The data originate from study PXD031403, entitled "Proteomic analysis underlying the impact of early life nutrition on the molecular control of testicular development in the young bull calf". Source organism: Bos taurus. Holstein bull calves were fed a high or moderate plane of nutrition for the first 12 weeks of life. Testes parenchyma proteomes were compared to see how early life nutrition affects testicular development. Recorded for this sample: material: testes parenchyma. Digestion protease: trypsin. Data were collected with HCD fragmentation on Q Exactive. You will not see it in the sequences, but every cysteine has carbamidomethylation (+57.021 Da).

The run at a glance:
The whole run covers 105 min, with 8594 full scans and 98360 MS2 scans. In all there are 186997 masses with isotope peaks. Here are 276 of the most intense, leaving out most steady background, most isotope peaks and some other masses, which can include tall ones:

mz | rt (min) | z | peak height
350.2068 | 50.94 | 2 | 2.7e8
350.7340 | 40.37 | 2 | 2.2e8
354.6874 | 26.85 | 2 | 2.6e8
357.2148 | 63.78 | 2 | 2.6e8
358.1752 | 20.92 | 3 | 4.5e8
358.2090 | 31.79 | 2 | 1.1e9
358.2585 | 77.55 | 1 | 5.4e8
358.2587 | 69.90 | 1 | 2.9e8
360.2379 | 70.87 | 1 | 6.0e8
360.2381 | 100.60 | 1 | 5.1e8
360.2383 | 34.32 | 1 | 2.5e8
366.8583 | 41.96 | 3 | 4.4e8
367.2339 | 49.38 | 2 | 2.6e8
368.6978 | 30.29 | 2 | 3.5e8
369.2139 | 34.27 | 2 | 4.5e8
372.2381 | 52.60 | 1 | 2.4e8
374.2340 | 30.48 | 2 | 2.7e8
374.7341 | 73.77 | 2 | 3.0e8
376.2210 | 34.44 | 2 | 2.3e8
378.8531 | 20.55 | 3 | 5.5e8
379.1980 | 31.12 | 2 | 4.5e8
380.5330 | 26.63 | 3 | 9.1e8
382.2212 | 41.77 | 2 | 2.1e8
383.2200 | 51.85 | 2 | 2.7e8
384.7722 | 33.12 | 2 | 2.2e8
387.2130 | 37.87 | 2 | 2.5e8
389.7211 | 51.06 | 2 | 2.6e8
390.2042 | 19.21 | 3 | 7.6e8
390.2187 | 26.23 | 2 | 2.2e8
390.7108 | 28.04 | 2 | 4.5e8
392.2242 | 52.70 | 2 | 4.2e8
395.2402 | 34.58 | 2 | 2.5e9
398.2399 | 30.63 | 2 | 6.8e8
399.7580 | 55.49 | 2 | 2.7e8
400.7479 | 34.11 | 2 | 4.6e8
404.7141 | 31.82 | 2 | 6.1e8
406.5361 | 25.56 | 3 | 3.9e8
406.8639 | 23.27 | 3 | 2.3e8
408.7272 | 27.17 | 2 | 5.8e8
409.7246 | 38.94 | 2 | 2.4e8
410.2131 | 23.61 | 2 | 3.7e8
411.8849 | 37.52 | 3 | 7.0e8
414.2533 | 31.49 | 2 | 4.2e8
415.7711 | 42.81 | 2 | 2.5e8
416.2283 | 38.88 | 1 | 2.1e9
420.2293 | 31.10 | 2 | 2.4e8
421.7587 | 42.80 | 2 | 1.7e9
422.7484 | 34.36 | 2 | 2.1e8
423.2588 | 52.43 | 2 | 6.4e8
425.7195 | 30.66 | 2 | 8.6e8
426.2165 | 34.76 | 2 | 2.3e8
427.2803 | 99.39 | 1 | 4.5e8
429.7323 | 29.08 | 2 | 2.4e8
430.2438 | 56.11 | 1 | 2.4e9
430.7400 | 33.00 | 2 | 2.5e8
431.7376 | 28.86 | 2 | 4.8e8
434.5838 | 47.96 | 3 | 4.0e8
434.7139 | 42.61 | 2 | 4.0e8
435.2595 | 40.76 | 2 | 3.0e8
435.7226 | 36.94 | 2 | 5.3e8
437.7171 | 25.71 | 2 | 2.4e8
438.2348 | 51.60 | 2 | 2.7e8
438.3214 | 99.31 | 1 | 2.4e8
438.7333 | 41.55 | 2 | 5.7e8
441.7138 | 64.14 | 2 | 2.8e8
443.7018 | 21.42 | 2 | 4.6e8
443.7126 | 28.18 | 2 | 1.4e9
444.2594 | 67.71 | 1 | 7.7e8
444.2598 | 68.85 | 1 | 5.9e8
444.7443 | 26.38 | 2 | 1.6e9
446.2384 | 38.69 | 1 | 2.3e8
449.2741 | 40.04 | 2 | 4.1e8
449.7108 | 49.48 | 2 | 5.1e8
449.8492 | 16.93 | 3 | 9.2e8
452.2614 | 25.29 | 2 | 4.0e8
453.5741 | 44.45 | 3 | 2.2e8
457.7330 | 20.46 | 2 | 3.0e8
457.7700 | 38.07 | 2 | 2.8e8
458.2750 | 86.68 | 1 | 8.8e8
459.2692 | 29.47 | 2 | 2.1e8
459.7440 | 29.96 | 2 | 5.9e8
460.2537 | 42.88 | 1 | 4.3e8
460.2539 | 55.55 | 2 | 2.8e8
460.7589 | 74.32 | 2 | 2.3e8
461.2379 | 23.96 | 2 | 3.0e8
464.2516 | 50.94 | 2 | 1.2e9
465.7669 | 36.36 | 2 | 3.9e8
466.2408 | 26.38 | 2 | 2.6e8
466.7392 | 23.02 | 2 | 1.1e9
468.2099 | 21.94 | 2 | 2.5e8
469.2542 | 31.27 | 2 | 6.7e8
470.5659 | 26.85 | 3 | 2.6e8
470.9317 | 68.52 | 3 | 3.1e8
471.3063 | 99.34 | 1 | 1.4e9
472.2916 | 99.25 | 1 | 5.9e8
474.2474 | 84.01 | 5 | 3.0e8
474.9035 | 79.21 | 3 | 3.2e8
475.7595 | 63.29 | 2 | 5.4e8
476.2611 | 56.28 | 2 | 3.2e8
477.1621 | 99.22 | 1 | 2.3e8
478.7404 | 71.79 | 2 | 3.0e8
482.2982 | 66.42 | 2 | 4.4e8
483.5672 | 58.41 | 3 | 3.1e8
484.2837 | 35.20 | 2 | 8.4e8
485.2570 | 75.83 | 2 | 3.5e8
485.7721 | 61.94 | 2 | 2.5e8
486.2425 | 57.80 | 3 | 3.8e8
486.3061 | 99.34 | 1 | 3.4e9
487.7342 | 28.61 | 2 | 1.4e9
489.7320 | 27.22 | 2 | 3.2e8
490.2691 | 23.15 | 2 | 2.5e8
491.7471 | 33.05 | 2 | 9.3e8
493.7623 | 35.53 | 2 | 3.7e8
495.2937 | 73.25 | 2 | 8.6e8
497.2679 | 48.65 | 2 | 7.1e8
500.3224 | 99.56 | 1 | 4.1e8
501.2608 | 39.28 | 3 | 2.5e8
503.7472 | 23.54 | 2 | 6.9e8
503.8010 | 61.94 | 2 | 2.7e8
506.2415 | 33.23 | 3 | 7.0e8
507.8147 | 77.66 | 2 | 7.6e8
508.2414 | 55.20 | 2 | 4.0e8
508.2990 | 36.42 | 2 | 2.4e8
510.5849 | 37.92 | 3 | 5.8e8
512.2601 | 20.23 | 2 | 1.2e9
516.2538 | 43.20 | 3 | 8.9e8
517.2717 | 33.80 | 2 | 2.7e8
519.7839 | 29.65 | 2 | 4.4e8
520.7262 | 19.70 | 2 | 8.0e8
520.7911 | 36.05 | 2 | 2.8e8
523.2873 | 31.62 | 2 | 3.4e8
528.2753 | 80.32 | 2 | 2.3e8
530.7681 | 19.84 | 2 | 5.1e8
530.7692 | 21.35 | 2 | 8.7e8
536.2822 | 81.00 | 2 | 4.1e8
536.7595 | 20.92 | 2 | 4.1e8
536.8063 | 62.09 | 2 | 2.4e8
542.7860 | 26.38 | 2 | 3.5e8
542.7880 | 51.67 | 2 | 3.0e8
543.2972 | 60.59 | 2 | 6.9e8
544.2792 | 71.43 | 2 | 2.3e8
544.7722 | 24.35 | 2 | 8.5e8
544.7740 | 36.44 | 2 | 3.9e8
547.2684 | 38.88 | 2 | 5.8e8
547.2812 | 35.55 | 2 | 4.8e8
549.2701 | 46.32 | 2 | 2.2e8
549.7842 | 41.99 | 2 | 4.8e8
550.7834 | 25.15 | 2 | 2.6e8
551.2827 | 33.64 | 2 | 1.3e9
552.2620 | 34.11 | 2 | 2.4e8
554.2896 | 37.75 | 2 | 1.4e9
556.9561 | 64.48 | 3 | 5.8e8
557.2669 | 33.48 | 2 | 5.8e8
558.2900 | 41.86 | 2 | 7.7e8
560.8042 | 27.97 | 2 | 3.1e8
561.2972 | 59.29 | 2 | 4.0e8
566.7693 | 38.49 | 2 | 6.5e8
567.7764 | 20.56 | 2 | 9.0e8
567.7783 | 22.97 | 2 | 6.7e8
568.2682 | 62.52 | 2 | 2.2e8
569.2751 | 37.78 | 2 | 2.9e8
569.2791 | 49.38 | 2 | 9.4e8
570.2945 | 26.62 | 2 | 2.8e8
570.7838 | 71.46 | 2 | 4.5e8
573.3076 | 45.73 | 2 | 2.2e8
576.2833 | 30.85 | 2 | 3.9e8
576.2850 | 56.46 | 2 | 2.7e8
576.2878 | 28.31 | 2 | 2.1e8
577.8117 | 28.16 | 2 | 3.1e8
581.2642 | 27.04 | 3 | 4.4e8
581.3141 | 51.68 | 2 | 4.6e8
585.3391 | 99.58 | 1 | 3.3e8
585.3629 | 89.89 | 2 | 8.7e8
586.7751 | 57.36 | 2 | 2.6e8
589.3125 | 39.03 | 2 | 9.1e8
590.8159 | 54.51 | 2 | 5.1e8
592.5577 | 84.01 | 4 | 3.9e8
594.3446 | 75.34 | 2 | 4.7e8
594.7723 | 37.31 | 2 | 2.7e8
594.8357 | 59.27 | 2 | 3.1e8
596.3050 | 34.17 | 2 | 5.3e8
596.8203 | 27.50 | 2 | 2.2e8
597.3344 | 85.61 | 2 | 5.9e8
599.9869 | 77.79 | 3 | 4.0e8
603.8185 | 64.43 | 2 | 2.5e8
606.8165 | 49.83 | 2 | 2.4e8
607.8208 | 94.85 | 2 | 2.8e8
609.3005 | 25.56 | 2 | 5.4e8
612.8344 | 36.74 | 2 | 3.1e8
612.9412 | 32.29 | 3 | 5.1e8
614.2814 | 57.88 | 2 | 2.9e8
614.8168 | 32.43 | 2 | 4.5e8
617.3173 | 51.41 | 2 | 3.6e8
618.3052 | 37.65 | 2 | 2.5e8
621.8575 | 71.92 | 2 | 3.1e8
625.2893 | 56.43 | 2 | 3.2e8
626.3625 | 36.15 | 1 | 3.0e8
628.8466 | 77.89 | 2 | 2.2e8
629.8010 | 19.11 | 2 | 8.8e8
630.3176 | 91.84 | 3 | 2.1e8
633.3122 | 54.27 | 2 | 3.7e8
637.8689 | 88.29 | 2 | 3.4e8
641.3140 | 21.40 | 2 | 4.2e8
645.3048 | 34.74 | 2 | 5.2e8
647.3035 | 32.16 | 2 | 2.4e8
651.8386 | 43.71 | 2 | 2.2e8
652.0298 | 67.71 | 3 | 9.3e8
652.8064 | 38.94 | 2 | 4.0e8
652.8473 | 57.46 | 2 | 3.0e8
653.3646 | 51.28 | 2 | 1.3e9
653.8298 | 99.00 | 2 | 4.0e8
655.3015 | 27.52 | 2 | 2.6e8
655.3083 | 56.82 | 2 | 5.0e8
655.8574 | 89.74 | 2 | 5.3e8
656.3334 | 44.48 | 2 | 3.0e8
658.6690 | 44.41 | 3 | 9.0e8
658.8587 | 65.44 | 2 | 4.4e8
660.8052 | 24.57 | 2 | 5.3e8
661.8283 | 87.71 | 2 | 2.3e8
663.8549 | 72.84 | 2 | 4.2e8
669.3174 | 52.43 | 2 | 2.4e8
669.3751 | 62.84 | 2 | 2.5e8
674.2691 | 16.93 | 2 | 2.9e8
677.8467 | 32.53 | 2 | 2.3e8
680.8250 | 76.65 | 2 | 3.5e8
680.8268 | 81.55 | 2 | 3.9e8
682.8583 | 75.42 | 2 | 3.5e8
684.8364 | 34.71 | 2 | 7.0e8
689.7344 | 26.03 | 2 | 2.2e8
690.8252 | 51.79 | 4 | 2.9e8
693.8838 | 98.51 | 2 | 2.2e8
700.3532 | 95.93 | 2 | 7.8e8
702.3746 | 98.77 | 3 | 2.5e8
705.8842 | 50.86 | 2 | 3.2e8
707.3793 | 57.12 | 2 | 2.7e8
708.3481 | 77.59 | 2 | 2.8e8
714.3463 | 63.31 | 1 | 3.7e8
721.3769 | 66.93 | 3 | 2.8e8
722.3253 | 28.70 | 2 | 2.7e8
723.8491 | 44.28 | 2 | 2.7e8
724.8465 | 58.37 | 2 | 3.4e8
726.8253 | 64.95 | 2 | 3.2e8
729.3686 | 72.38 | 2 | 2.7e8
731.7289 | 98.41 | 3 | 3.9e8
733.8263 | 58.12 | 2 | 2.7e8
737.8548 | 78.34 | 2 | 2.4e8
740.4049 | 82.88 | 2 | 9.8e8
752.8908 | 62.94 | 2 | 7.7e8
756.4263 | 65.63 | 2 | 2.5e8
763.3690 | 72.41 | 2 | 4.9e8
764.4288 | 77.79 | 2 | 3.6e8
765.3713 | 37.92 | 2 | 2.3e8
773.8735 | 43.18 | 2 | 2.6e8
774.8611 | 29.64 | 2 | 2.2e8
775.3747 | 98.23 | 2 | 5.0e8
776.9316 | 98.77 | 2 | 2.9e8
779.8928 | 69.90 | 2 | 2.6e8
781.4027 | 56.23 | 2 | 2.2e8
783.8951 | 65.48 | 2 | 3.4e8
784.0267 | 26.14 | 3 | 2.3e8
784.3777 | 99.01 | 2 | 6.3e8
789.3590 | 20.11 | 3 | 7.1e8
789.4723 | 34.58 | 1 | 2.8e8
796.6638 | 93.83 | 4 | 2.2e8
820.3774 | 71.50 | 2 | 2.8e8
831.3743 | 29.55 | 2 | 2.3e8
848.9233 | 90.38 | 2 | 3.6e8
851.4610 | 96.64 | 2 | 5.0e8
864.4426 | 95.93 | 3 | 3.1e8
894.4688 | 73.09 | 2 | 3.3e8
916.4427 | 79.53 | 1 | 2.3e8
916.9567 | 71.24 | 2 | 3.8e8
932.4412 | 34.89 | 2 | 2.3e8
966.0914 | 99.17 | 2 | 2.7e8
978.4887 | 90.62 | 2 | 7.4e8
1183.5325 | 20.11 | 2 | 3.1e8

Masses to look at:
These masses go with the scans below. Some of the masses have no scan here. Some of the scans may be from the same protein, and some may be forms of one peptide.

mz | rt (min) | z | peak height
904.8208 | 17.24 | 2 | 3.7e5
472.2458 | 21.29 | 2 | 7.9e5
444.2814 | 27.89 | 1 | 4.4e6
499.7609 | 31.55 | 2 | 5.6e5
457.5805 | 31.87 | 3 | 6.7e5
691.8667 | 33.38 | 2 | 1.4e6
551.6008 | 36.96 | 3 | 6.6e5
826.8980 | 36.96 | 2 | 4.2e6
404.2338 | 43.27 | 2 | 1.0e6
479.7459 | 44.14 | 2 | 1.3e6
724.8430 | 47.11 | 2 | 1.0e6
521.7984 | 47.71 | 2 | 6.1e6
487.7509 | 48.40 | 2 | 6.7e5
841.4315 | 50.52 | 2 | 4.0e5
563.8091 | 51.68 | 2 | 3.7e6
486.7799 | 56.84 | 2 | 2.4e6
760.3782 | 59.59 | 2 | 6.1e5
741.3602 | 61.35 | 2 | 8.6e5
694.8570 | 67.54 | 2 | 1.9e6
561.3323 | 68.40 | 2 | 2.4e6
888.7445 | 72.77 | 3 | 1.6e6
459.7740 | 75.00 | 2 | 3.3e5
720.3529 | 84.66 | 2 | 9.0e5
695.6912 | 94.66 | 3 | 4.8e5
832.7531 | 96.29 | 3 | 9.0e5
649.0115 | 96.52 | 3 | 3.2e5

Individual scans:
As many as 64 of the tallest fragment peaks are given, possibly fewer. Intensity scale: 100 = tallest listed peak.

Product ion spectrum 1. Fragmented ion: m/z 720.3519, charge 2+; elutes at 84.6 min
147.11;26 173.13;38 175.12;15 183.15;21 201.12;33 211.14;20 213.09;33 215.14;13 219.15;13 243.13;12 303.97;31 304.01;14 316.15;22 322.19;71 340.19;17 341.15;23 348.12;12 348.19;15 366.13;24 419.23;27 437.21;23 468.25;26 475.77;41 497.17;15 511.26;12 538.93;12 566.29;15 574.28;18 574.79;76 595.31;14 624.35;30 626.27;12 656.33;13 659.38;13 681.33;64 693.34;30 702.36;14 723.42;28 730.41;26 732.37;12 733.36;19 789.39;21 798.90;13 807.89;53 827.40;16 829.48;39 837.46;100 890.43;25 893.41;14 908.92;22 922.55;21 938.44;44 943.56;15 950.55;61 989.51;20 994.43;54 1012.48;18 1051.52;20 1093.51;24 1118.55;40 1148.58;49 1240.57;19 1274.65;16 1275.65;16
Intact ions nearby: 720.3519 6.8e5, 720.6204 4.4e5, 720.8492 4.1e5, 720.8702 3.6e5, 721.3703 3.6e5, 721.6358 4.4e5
Ion assignments: 175.12 -> y1; 322.19 -> y2; 437.21 -> y3; 681.33 -> y5; 938.44 -> y7; 1051.52 -> y8; 1148.58 -> y9; 574.79 -> y9++; 340.19 -> int. PLE; 468.25 -> int. PLEQ
Possible identities:
1) AGYPLEQPFDFR | 0.99
Protein: sphinganine-1-phosphate aldolase (SGPL1, A0A3Q1LM94)

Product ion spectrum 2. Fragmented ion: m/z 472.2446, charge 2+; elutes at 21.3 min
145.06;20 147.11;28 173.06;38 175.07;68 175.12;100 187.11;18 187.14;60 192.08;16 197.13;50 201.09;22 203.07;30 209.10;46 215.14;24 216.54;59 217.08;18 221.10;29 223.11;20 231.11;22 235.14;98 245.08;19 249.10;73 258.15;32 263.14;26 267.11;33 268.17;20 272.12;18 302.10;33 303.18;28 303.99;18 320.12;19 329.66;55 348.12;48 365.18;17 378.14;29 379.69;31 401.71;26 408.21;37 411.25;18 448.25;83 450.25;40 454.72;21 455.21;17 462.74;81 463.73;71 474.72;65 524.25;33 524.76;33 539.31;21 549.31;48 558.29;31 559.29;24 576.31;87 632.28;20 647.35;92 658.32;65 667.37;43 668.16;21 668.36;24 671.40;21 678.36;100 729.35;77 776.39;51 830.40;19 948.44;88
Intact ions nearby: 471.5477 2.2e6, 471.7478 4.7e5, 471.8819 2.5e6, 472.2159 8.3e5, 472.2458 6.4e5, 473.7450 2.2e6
Ion assignments: 175.12 -> y1; 303.18 -> y2; 658.32 -> y5; 329.66 -> y5++; 729.35 -> y6; 365.18 -> y6++; 830.40 -> y7; 215.14 -> b2; 197.13 -> b2-H2O; 268.17 -> b3-H2O; 187.14 -> a2; 463.73 -> precursor-NH3++
Possible identities:
1) LTAPEEQR | 0.99
Protein: Pescadillo homolog (PES1, E1BM72)

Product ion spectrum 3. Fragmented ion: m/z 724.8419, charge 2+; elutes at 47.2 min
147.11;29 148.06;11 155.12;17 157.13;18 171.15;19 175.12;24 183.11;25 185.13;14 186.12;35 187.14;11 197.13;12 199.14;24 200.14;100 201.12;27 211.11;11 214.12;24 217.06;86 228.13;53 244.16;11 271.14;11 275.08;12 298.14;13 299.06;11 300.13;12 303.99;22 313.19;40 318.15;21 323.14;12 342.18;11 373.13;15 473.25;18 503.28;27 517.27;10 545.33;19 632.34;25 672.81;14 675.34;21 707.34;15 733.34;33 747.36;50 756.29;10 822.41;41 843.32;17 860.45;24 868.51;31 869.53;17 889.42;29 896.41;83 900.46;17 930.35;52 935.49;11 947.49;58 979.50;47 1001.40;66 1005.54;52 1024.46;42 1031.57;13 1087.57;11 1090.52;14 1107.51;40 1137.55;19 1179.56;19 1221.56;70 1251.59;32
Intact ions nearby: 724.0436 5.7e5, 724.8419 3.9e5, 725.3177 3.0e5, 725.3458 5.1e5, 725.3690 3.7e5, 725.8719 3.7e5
Ion assignments: 175.12 -> y1; 632.34 -> y5; 747.36 -> y6; 860.45 -> y7; 947.49 -> y8; 1107.51 -> y9; 1221.56 -> y10; 228.13 -> b2; 342.18 -> b3; 211.11 -> b2-NH3; 200.14 -> a2
Possible identities:
1) NINCSIDESLQR | 0.99
Protein: Hydroxymethylglutaryl-CoA lyase, mitochondrial (HMGCL, Q29448)

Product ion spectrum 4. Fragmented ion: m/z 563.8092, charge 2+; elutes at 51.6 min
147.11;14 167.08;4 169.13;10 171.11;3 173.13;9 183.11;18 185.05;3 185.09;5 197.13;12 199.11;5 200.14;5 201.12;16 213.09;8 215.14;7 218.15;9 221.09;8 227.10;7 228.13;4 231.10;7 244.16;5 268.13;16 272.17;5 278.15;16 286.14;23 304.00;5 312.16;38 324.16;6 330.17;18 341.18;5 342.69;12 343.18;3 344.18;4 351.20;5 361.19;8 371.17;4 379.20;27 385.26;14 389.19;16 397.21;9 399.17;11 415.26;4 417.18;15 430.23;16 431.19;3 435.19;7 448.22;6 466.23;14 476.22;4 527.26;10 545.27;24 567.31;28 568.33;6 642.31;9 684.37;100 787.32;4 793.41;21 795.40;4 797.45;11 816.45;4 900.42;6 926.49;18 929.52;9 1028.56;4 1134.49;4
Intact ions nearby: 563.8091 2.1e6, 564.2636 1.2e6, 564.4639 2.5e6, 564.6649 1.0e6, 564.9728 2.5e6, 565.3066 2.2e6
Ion assignments: 272.17 -> y2; 385.26 -> y3; 684.37 -> y6; 342.69 -> y6++; 797.45 -> y7; 926.49 -> y8; 201.12 -> b2; 330.17 -> b3; 183.11 -> b2-H2O; 312.16 -> b3-H2O; 173.13 -> a2; 344.18 -> int. TEI
Possible identities:
1) VTEIPSDLPR | 0.99
Protein: Follicle-stimulating hormone receptor (FSHR, P35376)

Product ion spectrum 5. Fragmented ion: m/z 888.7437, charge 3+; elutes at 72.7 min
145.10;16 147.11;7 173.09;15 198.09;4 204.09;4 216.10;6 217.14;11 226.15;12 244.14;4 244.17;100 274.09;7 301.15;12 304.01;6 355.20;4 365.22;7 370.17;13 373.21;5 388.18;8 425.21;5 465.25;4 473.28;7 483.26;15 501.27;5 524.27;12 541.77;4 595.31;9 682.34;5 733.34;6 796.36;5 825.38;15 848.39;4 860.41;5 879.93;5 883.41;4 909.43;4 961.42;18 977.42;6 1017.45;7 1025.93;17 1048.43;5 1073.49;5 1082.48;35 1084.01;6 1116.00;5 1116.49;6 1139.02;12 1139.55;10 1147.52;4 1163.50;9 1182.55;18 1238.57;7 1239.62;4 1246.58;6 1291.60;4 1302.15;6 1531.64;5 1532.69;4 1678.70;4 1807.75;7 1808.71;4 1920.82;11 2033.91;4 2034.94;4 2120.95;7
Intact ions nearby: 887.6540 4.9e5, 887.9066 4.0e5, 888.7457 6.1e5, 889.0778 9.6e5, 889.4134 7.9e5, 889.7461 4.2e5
Ion assignments: 147.11 -> y1; 244.17 -> y2; 733.34 -> y7; 1163.50 -> y10; 1291.60 -> y11; 961.42 -> y17++; 1025.93 -> y18++; 1082.48 -> y19++; 1139.02 -> y20++; 1182.55 -> y21++; 1246.58 -> y22++; 173.09 -> b2; 301.15 -> b3; 388.18 -> b4; 501.27 -> b5; 226.15 -> y2-H2O; 1073.49 -> y19-H2O++; 370.17 -> b4-H2O; 483.26 -> b5-H2O; 1116.00 -> b20-H2O++; 1116.49 -> b20-NH3++; 145.10 -> a2; 473.28 -> a5; 198.09 -> int. QS-H2O; 216.10 -> int. QS
Possible identities:
1) TAQSILESEAEDVKWEDSETGDPK | 0.99
Protein: Ribonuclease H2 subunit A (RNASEH2A, Q2TBT5)

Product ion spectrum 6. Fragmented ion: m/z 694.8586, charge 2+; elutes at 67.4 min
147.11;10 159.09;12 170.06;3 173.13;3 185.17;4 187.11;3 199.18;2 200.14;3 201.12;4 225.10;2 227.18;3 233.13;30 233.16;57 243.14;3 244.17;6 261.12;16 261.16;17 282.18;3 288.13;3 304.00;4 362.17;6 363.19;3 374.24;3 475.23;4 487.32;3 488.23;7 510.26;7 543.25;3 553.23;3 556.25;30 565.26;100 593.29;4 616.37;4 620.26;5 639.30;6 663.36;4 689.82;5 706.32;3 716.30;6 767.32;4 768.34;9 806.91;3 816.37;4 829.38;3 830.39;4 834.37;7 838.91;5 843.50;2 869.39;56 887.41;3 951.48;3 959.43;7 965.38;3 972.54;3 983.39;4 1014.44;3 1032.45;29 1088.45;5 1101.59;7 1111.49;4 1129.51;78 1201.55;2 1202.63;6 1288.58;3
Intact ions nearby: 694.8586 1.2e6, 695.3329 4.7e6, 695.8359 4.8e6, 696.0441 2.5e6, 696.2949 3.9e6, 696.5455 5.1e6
Ion assignments: 147.11 -> y1; 261.16 -> y2; 374.24 -> y3; 487.32 -> y4; 616.37 -> y5; 843.50 -> y7; 972.54 -> y8; 1101.59 -> y9; 1202.63 -> y10; 288.13 -> b2; 159.09 -> immonium W
Possible identities:
1) WTEENLELINK | 0.90
Protein: Mevalonate kinase (MVK, Q5E9T8)
Likely also present: FIPYTEEFSEK, 2+, precursor 695.33. Ions: 363.19 -> y3; 510.26 -> y4; 639.30 -> y5; 768.34 -> y6; 869.39 -> y7; 1032.45 -> y8; 1129.51 -> y9

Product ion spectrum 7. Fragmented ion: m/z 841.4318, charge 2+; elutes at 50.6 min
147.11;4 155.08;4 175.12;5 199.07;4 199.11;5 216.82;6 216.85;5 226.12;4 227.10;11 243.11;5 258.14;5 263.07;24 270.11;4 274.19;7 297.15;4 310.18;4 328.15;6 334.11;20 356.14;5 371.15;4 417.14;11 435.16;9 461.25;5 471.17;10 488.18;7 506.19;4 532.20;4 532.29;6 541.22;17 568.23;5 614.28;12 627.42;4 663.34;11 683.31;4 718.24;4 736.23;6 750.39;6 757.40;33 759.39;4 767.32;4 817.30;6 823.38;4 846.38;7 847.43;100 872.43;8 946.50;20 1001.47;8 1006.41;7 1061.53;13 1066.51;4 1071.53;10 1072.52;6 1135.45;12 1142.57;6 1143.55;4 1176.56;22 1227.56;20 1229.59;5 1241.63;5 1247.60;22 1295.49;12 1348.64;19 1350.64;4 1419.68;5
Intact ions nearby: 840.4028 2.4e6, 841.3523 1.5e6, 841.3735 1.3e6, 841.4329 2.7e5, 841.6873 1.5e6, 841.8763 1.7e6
Ion assignments: 147.11 -> y1; 759.39 -> y7; 1071.53 -> y10; 1142.57 -> y11; 1241.63 -> y12; 199.11 -> b2; 328.15 -> b3
Possible identities:
1) TPEIVAPQSAHAAFDK | 0.90
Protein: sphinganine-1-phosphate aldolase (SGPL1, A0A3Q1LM94)
Likely also present: GPVYHEYCECPEEDPQAWQK, 3+, precursor 841.35. Ions: 155.08 -> b2; 461.25 -> y3; 532.29 -> y4; 683.31 -> b6; 757.40 -> y6; 846.38 -> b7; 872.43 -> y7; 1001.47 -> y8; 1006.41 -> b8; 1135.45 -> b9; 1227.56 -> y10; 1295.49 -> b10

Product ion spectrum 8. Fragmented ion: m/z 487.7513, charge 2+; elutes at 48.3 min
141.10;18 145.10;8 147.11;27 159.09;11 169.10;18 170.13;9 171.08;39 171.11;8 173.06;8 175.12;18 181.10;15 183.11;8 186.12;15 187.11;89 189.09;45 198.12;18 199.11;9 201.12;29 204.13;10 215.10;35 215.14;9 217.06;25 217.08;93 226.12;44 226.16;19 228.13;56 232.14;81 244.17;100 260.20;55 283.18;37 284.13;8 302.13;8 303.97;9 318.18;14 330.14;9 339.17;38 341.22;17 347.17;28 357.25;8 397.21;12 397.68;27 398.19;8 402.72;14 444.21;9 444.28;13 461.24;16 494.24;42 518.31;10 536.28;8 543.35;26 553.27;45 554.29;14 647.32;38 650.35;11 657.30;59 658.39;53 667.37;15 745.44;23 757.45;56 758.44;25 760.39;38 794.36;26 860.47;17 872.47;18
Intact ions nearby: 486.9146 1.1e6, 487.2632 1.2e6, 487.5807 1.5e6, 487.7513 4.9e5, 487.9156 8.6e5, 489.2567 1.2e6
Ion assignments: 147.11 -> y1; 204.13 -> y2; 461.24 -> y4; 647.32 -> y5; 760.39 -> y6; 215.10 -> b2; 186.12 -> y2-H2O; 444.21 -> y4-NH3; 187.11 -> a2; 159.09 -> immonium W
Possible identities:
1) DVLWQEGK | 0.99
Protein: sphinganine-1-phosphate aldolase (SGPL1, A0A3Q1LM94)
Likely also present: TDVDVSLPK, 2+, precursor 487.26. Ions: 217.08 -> b2; 244.17 -> y2; 357.25 -> y3; 444.28 -> y4; 543.35 -> y5; 757.45 -> y7; 872.47 -> y8

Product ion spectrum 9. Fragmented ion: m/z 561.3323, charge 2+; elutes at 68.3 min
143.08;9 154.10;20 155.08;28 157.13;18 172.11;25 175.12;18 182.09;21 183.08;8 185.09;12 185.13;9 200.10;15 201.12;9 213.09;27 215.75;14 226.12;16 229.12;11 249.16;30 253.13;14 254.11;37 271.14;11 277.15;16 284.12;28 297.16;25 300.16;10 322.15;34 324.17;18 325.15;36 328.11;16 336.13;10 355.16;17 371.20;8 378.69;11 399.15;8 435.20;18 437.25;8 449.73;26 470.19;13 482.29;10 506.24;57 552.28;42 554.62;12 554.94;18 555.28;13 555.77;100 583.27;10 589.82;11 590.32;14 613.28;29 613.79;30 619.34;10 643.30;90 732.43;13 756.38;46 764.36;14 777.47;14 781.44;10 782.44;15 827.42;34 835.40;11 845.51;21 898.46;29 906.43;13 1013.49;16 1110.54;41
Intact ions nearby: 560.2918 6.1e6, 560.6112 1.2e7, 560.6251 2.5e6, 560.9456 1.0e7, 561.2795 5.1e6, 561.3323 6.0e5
Ion assignments: 619.34 -> y6; 732.43 -> y7; 845.51 -> y8; 277.15 -> b2; 249.16 -> a2
Possible identities:
1) YLLISNTGIK | 0.90
Protein: Follicle-stimulating hormone receptor (FSHR, P35376)

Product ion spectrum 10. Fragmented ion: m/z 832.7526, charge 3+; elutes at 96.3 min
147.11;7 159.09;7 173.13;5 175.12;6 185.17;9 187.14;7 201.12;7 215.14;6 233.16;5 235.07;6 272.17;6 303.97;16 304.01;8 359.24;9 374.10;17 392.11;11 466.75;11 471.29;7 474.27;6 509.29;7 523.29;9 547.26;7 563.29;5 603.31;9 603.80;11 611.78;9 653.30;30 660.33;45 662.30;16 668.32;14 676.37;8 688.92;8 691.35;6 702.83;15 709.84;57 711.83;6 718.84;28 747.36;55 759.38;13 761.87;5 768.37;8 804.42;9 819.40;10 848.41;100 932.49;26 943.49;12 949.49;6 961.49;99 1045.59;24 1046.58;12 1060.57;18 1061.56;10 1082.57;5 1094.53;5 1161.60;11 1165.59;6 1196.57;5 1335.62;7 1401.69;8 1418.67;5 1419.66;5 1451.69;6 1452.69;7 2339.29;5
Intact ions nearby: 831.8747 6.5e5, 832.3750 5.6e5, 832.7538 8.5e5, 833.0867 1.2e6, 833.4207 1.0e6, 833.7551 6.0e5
Ion assignments: -
Possible identities: unidentified

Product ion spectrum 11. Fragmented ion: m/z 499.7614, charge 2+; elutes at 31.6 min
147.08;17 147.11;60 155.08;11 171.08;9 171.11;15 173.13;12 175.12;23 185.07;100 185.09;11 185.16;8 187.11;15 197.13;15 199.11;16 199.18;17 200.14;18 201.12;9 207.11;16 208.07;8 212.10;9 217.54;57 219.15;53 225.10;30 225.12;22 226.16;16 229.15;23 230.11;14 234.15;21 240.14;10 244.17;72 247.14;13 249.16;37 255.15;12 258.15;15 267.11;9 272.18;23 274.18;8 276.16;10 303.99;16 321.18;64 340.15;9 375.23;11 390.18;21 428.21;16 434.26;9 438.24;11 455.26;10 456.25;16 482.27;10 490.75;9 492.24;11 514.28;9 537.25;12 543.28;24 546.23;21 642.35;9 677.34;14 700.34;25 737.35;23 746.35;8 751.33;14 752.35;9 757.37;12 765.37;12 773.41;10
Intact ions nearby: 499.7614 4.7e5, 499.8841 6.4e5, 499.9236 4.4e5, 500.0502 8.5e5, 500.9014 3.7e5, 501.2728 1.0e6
Ion assignments: 147.11 -> y1; 244.17 -> y2; 642.35 -> y6; 757.37 -> y7; 456.25 -> b4; 543.28 -> b5; 226.16 -> y2-H2O; 225.12 -> b2-NH3; 340.15 -> b3-NH3; 438.24 -> b4-H2O; 737.35 -> b7-H2O
Possible identities:
1) QLDVSPDPK | 0.99
Protein: Collagen alpha-3(VI) chain (COL6A3, E1BB91)

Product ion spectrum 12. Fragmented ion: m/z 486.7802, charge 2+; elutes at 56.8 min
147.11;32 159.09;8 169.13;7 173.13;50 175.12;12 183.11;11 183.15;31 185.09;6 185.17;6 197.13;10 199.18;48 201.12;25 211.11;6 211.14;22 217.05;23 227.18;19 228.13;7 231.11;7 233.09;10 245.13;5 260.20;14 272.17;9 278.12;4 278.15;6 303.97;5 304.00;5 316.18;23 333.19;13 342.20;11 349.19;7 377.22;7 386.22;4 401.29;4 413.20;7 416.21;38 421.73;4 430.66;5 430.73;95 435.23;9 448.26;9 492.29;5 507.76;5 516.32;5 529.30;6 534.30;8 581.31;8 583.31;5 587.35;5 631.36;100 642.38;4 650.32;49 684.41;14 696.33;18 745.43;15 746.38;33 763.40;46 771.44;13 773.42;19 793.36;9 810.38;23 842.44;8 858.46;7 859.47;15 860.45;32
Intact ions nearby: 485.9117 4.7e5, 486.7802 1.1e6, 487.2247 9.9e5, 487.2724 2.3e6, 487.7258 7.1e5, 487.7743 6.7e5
Ion assignments: 175.12 -> y1; 272.17 -> y2; 435.23 -> y3; 534.30 -> y4; 631.36 -> y5; 316.18 -> y5++; 746.38 -> y6; 859.47 -> y7; 227.18 -> b2; 342.20 -> b3; 842.44 -> y7-NH3; 199.18 -> a2
Possible identities:
1) LLDPVYPR | 0.99
Protein: CKLF like MARVEL transmembrane domain containing 7 (CMTM7, F6QLQ6)
Likely also present: TVMLIPGDK, 2+, precursor 487.27. Ions: 147.11 -> y1; 201.12 -> b2; 416.21 -> y4; 529.30 -> y5; 642.38 -> y6; 773.42 -> y7

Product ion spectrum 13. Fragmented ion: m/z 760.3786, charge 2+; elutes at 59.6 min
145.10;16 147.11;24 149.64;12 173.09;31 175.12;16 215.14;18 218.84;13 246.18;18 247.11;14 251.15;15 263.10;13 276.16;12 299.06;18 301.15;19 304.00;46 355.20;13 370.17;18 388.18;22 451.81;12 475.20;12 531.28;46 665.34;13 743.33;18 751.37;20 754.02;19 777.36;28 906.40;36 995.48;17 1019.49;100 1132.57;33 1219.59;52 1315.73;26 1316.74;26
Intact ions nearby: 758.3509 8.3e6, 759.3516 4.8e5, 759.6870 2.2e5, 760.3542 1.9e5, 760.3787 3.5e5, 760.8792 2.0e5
Relative to scan 5, this peptide measures about 1144.47 Da lighter. The peaks in common include scan 5's b2, b3, b4 and y1.
Ion assignments: 147.11 -> y1; 246.18 -> y2; 777.36 -> y7; 906.40 -> y8; 1019.49 -> y9; 1132.57 -> y10; 173.09 -> b2; 301.15 -> b3; 388.18 -> b4; 665.34 -> y12-H2O++; 370.17 -> b4-H2O; 145.10 -> a2; 751.37 -> precursor-H2O++
Possible identities:
1) TAQSILESEAEDVK | 0.99
Protein: Ribonuclease H2 subunit A (RNASEH2A, Q2TBT5)

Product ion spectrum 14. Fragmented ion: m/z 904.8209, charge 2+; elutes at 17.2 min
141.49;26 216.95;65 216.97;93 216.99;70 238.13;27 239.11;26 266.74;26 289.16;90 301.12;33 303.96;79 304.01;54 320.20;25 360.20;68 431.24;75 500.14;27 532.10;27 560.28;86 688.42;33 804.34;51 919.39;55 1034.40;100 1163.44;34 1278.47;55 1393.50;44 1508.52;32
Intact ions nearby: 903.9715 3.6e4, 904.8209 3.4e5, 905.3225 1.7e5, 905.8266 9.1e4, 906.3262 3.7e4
Ion assignments: 289.16 -> y3; 360.20 -> y4; 431.24 -> y5; 560.28 -> y6; 804.34 -> y8; 1034.40 -> y10; 1163.44 -> y11; 1278.47 -> y12; 1393.50 -> y13; 1508.52 -> y14; 301.12 -> b4
Possible identities:
1) AGGDDDDEDDDEEAAGGR | 0.99
Protein: Zinc finger protein 787 (ZNF787, E1BGX5)

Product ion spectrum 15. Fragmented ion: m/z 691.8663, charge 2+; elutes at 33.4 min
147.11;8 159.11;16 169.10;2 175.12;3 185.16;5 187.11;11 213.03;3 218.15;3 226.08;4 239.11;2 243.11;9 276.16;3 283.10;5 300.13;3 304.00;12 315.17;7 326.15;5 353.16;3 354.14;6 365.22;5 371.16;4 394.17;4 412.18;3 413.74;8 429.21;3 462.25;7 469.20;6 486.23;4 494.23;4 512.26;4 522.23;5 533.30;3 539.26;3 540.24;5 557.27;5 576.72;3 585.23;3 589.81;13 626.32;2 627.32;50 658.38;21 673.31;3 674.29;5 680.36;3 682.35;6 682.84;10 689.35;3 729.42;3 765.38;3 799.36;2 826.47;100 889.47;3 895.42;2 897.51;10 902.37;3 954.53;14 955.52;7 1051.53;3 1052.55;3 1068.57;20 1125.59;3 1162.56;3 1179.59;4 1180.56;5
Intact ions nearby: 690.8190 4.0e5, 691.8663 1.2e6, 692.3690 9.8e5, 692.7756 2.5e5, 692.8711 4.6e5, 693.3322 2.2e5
Ion assignments: 147.11 -> y1; 276.16 -> y2; 462.25 -> y4; 658.38 -> y6; 729.42 -> y7; 826.47 -> y8; 413.74 -> y8++; 897.51 -> y9; 954.53 -> y10; 1068.57 -> y11; 187.11 -> b2; 315.17 -> b3; 429.21 -> b4; 486.23 -> b5; 557.27 -> b6; 1051.53 -> y11-NH3; 1179.59 -> y12-NH3; 589.81 -> y12-H2O++; 169.10 -> b2-H2O; 412.18 -> b4-NH3; 469.20 -> b5-NH3; 539.26 -> b6-H2O; 540.24 -> b6-NH3; 159.11 -> a2; 243.11 -> int. QN; 365.22 -> int. PAPV
Possible identities:
1) SVQNGAPAPVSVEK | 0.99
Protein: Collagen alpha-3(VI) chain (COL6A3, E1BB91)

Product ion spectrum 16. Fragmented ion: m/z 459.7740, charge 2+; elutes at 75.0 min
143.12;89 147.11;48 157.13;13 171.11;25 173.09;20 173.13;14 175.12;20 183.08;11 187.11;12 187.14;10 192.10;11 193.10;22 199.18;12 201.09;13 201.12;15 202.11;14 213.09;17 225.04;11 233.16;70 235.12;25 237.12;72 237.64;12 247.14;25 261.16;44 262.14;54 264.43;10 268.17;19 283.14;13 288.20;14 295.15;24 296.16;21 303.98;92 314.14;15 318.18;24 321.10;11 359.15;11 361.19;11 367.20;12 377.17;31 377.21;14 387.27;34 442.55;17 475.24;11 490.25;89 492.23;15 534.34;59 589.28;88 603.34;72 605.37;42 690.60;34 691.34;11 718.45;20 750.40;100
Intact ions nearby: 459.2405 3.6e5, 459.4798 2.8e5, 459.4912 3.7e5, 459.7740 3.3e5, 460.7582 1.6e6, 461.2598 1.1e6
Ion assignments: 175.12 -> y1; 288.20 -> y2; 387.27 -> y3; 534.34 -> y4; 605.37 -> y5; 718.45 -> y6; 201.09 -> b2; 183.08 -> b2-H2O; 296.16 -> b3-H2O; 367.20 -> b4-H2O; 173.09 -> a2
Possible identities:
1) EALAFVIR | 0.99
Protein: Pescadillo homolog (PES1, E1BM72)
Likely also present: GLFIIDDK, 2+, precursor 460.76. Ions: 147.11 -> y1; 171.11 -> b2; 262.14 -> y2; 318.18 -> b3; 377.17 -> y3; 490.25 -> y4; 750.40 -> y6

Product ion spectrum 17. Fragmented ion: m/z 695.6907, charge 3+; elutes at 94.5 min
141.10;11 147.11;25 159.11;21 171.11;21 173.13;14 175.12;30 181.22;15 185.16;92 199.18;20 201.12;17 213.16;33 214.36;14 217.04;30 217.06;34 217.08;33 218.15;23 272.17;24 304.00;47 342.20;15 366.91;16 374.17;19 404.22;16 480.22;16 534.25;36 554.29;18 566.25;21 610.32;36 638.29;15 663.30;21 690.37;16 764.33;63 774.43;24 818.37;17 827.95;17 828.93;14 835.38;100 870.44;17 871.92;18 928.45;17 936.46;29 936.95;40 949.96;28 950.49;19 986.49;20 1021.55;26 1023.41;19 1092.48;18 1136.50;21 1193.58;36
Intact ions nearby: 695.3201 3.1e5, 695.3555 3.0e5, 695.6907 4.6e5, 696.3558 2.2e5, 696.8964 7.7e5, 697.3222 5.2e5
Ion assignments: -
Possible identities: unassigned

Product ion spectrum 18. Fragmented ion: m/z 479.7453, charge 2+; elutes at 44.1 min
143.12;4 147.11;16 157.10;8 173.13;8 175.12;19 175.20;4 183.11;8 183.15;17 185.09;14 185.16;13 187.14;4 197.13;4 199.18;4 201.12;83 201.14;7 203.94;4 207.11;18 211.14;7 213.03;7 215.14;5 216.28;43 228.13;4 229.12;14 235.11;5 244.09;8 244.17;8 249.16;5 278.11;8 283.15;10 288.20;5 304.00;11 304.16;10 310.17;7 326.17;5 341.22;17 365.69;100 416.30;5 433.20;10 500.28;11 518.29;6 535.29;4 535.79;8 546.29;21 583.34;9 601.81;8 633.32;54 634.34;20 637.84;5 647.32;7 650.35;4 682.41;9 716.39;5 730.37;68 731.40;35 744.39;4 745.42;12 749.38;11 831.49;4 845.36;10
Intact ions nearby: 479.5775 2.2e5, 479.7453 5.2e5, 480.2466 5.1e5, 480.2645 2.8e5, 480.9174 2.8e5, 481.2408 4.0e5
Ion assignments: 175.12 -> y1; 304.16 -> y2; 433.20 -> y3; 546.29 -> y4; 633.32 -> y5; 730.37 -> y6; 365.69 -> y6++; 229.12 -> b2; 326.17 -> b3; 201.12 -> a2; 157.10 -> int. PS-CO; 183.15 -> int. LP-CO; 185.09 -> int. PS; 211.14 -> int. LP
Possible identities:
1) DLPSIEER | 0.99
Protein: Collagen alpha-3(VI) chain (COL6A3, E1BB91)

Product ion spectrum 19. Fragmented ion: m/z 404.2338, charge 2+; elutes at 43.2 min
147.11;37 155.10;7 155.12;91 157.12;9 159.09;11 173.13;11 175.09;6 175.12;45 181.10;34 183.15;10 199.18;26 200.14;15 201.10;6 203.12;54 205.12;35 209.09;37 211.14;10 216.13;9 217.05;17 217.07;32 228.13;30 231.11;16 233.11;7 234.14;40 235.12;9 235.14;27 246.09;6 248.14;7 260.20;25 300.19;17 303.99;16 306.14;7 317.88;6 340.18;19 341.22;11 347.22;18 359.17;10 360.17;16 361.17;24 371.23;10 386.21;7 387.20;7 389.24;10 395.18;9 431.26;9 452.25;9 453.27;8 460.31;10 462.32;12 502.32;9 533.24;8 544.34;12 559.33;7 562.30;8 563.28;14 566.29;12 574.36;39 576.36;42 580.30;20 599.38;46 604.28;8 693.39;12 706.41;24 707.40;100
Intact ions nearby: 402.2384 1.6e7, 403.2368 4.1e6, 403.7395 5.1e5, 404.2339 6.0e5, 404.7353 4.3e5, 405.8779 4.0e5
Ion assignments: -
Possible identities: no peptide assigned

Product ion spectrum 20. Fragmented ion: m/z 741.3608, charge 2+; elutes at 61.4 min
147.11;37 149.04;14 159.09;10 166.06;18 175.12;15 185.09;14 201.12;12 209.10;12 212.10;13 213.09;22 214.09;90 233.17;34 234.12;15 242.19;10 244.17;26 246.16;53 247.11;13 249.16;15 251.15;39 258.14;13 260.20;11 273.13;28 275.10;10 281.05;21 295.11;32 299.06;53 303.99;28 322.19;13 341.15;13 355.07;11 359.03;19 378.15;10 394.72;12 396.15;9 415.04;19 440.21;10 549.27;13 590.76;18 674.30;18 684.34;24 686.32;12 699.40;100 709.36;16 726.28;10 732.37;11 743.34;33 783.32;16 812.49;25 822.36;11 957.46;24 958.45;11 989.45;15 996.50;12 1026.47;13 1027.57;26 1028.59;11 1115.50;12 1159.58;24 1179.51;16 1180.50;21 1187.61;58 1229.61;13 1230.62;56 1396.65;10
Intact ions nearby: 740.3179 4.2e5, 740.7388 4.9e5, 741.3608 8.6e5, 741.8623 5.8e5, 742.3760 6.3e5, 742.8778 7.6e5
Ion assignments: 147.11 -> y1; 260.20 -> y2; 699.40 -> y6; 812.49 -> y7; 1027.57 -> y9; 1187.61 -> y10; 295.11 -> b2; 783.32 -> b6; 242.19 -> y2-H2O; 709.36 -> precursor-CH4SO++; 732.37 -> precursor-H2O++; 341.15 -> int. PNE; 440.21 -> int. PNEV
Possible identities:
1) FM[Oxidation]CSQLPNEVLK | 0.99
Protein: EH domain containing 4 (EHD4, E1BJV0)

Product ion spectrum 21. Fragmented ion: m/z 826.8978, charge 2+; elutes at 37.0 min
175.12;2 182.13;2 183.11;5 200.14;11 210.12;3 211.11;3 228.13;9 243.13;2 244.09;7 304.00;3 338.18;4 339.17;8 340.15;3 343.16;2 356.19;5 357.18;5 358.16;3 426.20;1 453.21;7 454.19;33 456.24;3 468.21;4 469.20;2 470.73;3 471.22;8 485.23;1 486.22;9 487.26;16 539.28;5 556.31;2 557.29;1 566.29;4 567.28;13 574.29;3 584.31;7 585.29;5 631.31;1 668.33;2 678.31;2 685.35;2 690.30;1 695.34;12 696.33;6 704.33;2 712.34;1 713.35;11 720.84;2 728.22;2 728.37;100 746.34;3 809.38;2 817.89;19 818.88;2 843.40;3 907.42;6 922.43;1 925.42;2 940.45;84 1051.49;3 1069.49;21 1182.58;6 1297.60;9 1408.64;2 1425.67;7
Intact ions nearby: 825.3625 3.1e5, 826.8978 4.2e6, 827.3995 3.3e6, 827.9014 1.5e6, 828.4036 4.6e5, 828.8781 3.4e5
Ion assignments: 175.12 -> y1; 487.26 -> y5; 574.29 -> y6; 631.31 -> y7; 728.37 -> y8; 843.40 -> y9; 940.45 -> y10; 470.73 -> y10++; 1069.49 -> y11; 1182.58 -> y12; 1297.60 -> y13; 1425.67 -> y14; 228.13 -> b2; 356.19 -> b3; 471.22 -> b4; 584.31 -> b5; 713.35 -> b6; 925.42 -> b8; 922.43 -> y10-H2O; 1051.49 -> y11-H2O; 1408.64 -> y14-NH3; 704.33 -> y14-H2O++; 210.12 -> b2-H2O; 211.11 -> b2-NH3; 338.18 -> b3-H2O; 339.17 -> b3-NH3; 453.21 -> b4-H2O; 454.19 -> b4-NH3; 566.29 -> b5-H2O; 567.28 -> b5-NH3; 695.34 -> b6-H2O; 696.33 -> b6-NH3; 907.42 -> b8-H2O; 200.14 -> a2; 556.31 -> a5; 685.35 -> a6; 817.89 -> precursor-H2O++; 243.13 -> int. LE; 244.09 -> int. QD; 340.15 -> int. DLE-H2O; 343.16 -> int. VQD; 357.18 -> int. QDL; 358.16 -> int. DLE; 456.24 -> int. VQDL; 486.22 -> int. QDLE
Possible identities:
1) QVQDLEPDPGSPGSAR | 0.99
Protein: ADP-ribosylhydrolase ARH3 (ADPRS, Q3SYV9)

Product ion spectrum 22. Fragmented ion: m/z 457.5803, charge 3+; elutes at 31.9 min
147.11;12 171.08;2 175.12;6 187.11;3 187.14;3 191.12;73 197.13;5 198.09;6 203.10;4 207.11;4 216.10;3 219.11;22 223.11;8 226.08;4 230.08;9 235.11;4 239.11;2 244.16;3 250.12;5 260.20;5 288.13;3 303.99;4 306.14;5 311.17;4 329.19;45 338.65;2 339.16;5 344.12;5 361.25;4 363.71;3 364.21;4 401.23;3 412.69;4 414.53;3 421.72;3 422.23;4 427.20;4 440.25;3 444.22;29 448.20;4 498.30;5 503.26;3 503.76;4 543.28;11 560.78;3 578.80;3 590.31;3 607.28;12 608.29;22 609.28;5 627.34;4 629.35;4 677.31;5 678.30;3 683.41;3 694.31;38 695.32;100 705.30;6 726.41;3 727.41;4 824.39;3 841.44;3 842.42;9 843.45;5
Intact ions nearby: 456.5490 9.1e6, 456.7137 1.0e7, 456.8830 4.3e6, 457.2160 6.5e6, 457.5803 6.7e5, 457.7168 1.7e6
Ion assignments: 147.11 -> y1; 543.28 -> y9++; 578.80 -> y10++; 187.11 -> y2-NH3; 842.42 -> y7-NH3; 421.72 -> y7-NH3++; 197.13 -> b2-H2O; 187.14 -> a2
Possible identities:
1) LTAPEEQRLEGK | 0.90
Protein: Pescadillo homolog (PES1, E1BM72)

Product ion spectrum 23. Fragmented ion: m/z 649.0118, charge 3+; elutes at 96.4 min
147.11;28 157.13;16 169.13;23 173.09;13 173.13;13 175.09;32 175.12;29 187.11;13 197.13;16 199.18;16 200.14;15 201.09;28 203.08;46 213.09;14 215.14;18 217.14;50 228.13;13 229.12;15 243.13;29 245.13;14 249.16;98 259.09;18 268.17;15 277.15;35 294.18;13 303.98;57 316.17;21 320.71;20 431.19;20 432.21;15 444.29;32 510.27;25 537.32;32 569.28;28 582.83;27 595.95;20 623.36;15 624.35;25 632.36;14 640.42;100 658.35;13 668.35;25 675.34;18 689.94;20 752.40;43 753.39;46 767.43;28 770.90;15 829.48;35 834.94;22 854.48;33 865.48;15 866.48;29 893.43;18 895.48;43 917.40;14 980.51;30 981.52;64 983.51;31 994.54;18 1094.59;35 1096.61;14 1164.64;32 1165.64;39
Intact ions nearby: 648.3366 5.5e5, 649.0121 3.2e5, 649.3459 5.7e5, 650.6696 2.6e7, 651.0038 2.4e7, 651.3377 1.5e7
Ion assignments: 175.12 -> y1; 569.28 -> y4; 668.35 -> y5; 767.43 -> y6; 895.48 -> y7; 994.54 -> y8; 1164.64 -> y10; 582.83 -> y10++; 632.36 -> y11++; 834.94 -> y14++; 277.15 -> b2; 623.36 -> y11-H2O++; 249.16 -> a2
Possible identities:
1) YLEEFVGLVQVVHQER | 0.99
Protein: Endothelial protein C receptor (PROCR, Q28105)
Likely also present: MALDIEIATYR, 2+, precursor 648.34. Ions: 203.08 -> b2; 316.17 -> b3; 431.19 -> b4; 510.27 -> y4; 752.40 -> y6; 865.48 -> y7; 980.51 -> y8

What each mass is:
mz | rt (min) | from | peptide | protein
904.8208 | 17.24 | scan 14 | AGGDDDDEDDDEEAAGGR | ZNF787
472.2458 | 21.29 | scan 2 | LTAPEEQR | PES1
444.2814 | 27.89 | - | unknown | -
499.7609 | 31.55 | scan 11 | QLDVSPDPK | COL6A3
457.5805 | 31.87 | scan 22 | LTAPEEQRLEGK | PES1
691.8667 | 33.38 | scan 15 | SVQNGAPAPVSVEK | COL6A3
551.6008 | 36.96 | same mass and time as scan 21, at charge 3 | QVQDLEPDPGSPGSAR | ADPRS
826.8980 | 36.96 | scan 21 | QVQDLEPDPGSPGSAR | ADPRS
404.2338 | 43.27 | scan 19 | unknown | -
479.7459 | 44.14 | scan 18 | DLPSIEER | COL6A3
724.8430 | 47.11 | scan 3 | NINCSIDESLQR | HMGCL
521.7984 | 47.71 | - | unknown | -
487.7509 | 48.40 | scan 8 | DVLWQEGK | SGPL1
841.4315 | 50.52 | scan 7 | TPEIVAPQSAHAAFDK | SGPL1
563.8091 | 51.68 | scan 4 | VTEIPSDLPR | FSHR
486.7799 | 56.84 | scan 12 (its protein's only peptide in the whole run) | LLDPVYPR | CMTM7 (rests on one peptide)
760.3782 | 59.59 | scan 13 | TAQSILESEAEDVK | RNASEH2A
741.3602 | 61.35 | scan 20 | FM[Oxidation]CSQLPNEVLK | EHD4
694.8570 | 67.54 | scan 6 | WTEENLELINK | MVK
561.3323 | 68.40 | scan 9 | YLLISNTGIK | FSHR
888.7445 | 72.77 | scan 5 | TAQSILESEAEDVKWEDSETGDPK | RNASEH2A
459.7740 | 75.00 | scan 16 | EALAFVIR | PES1
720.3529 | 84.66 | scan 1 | AGYPLEQPFDFR | SGPL1
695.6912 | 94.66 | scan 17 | unknown | -
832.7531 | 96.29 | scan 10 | unknown | -
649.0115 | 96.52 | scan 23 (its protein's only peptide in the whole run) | YLEEFVGLVQVVHQER | PROCR (rests on one peptide)

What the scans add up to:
- Scans 1, 7 and 8: 3 peptides of sphinganine-1-phosphate aldolase (SGPL1, A0A3Q1LM94). These scans cover residues 167-174, 262-277 and 359-370 of its 598 residues.
- Scans 2, 16 and 22: 3 peptides of Pescadillo homolog (PES1, E1BM72). These scans cover residues 341-348 and 526-537 of its 618 residues.
- Scans 4 and 9: 2 peptides of Follicle-stimulating hormone receptor (FSHR, P35376). These scans cover residues 37-46 and 124-133 of its 695 residues.
- Scans 5 and 13: 2 peptides of Ribonuclease H2 subunit A (RNASEH2A, Q2TBT5). These scans cover residues 241-264 of its 299 residues.
- Scans 11, 15 and 18: 3 peptides of Collagen alpha-3(VI) chain (COL6A3, E1BB91). These scans cover residues 1014-1027, 1600-1607 and 2613-2621 of its 3132 residues.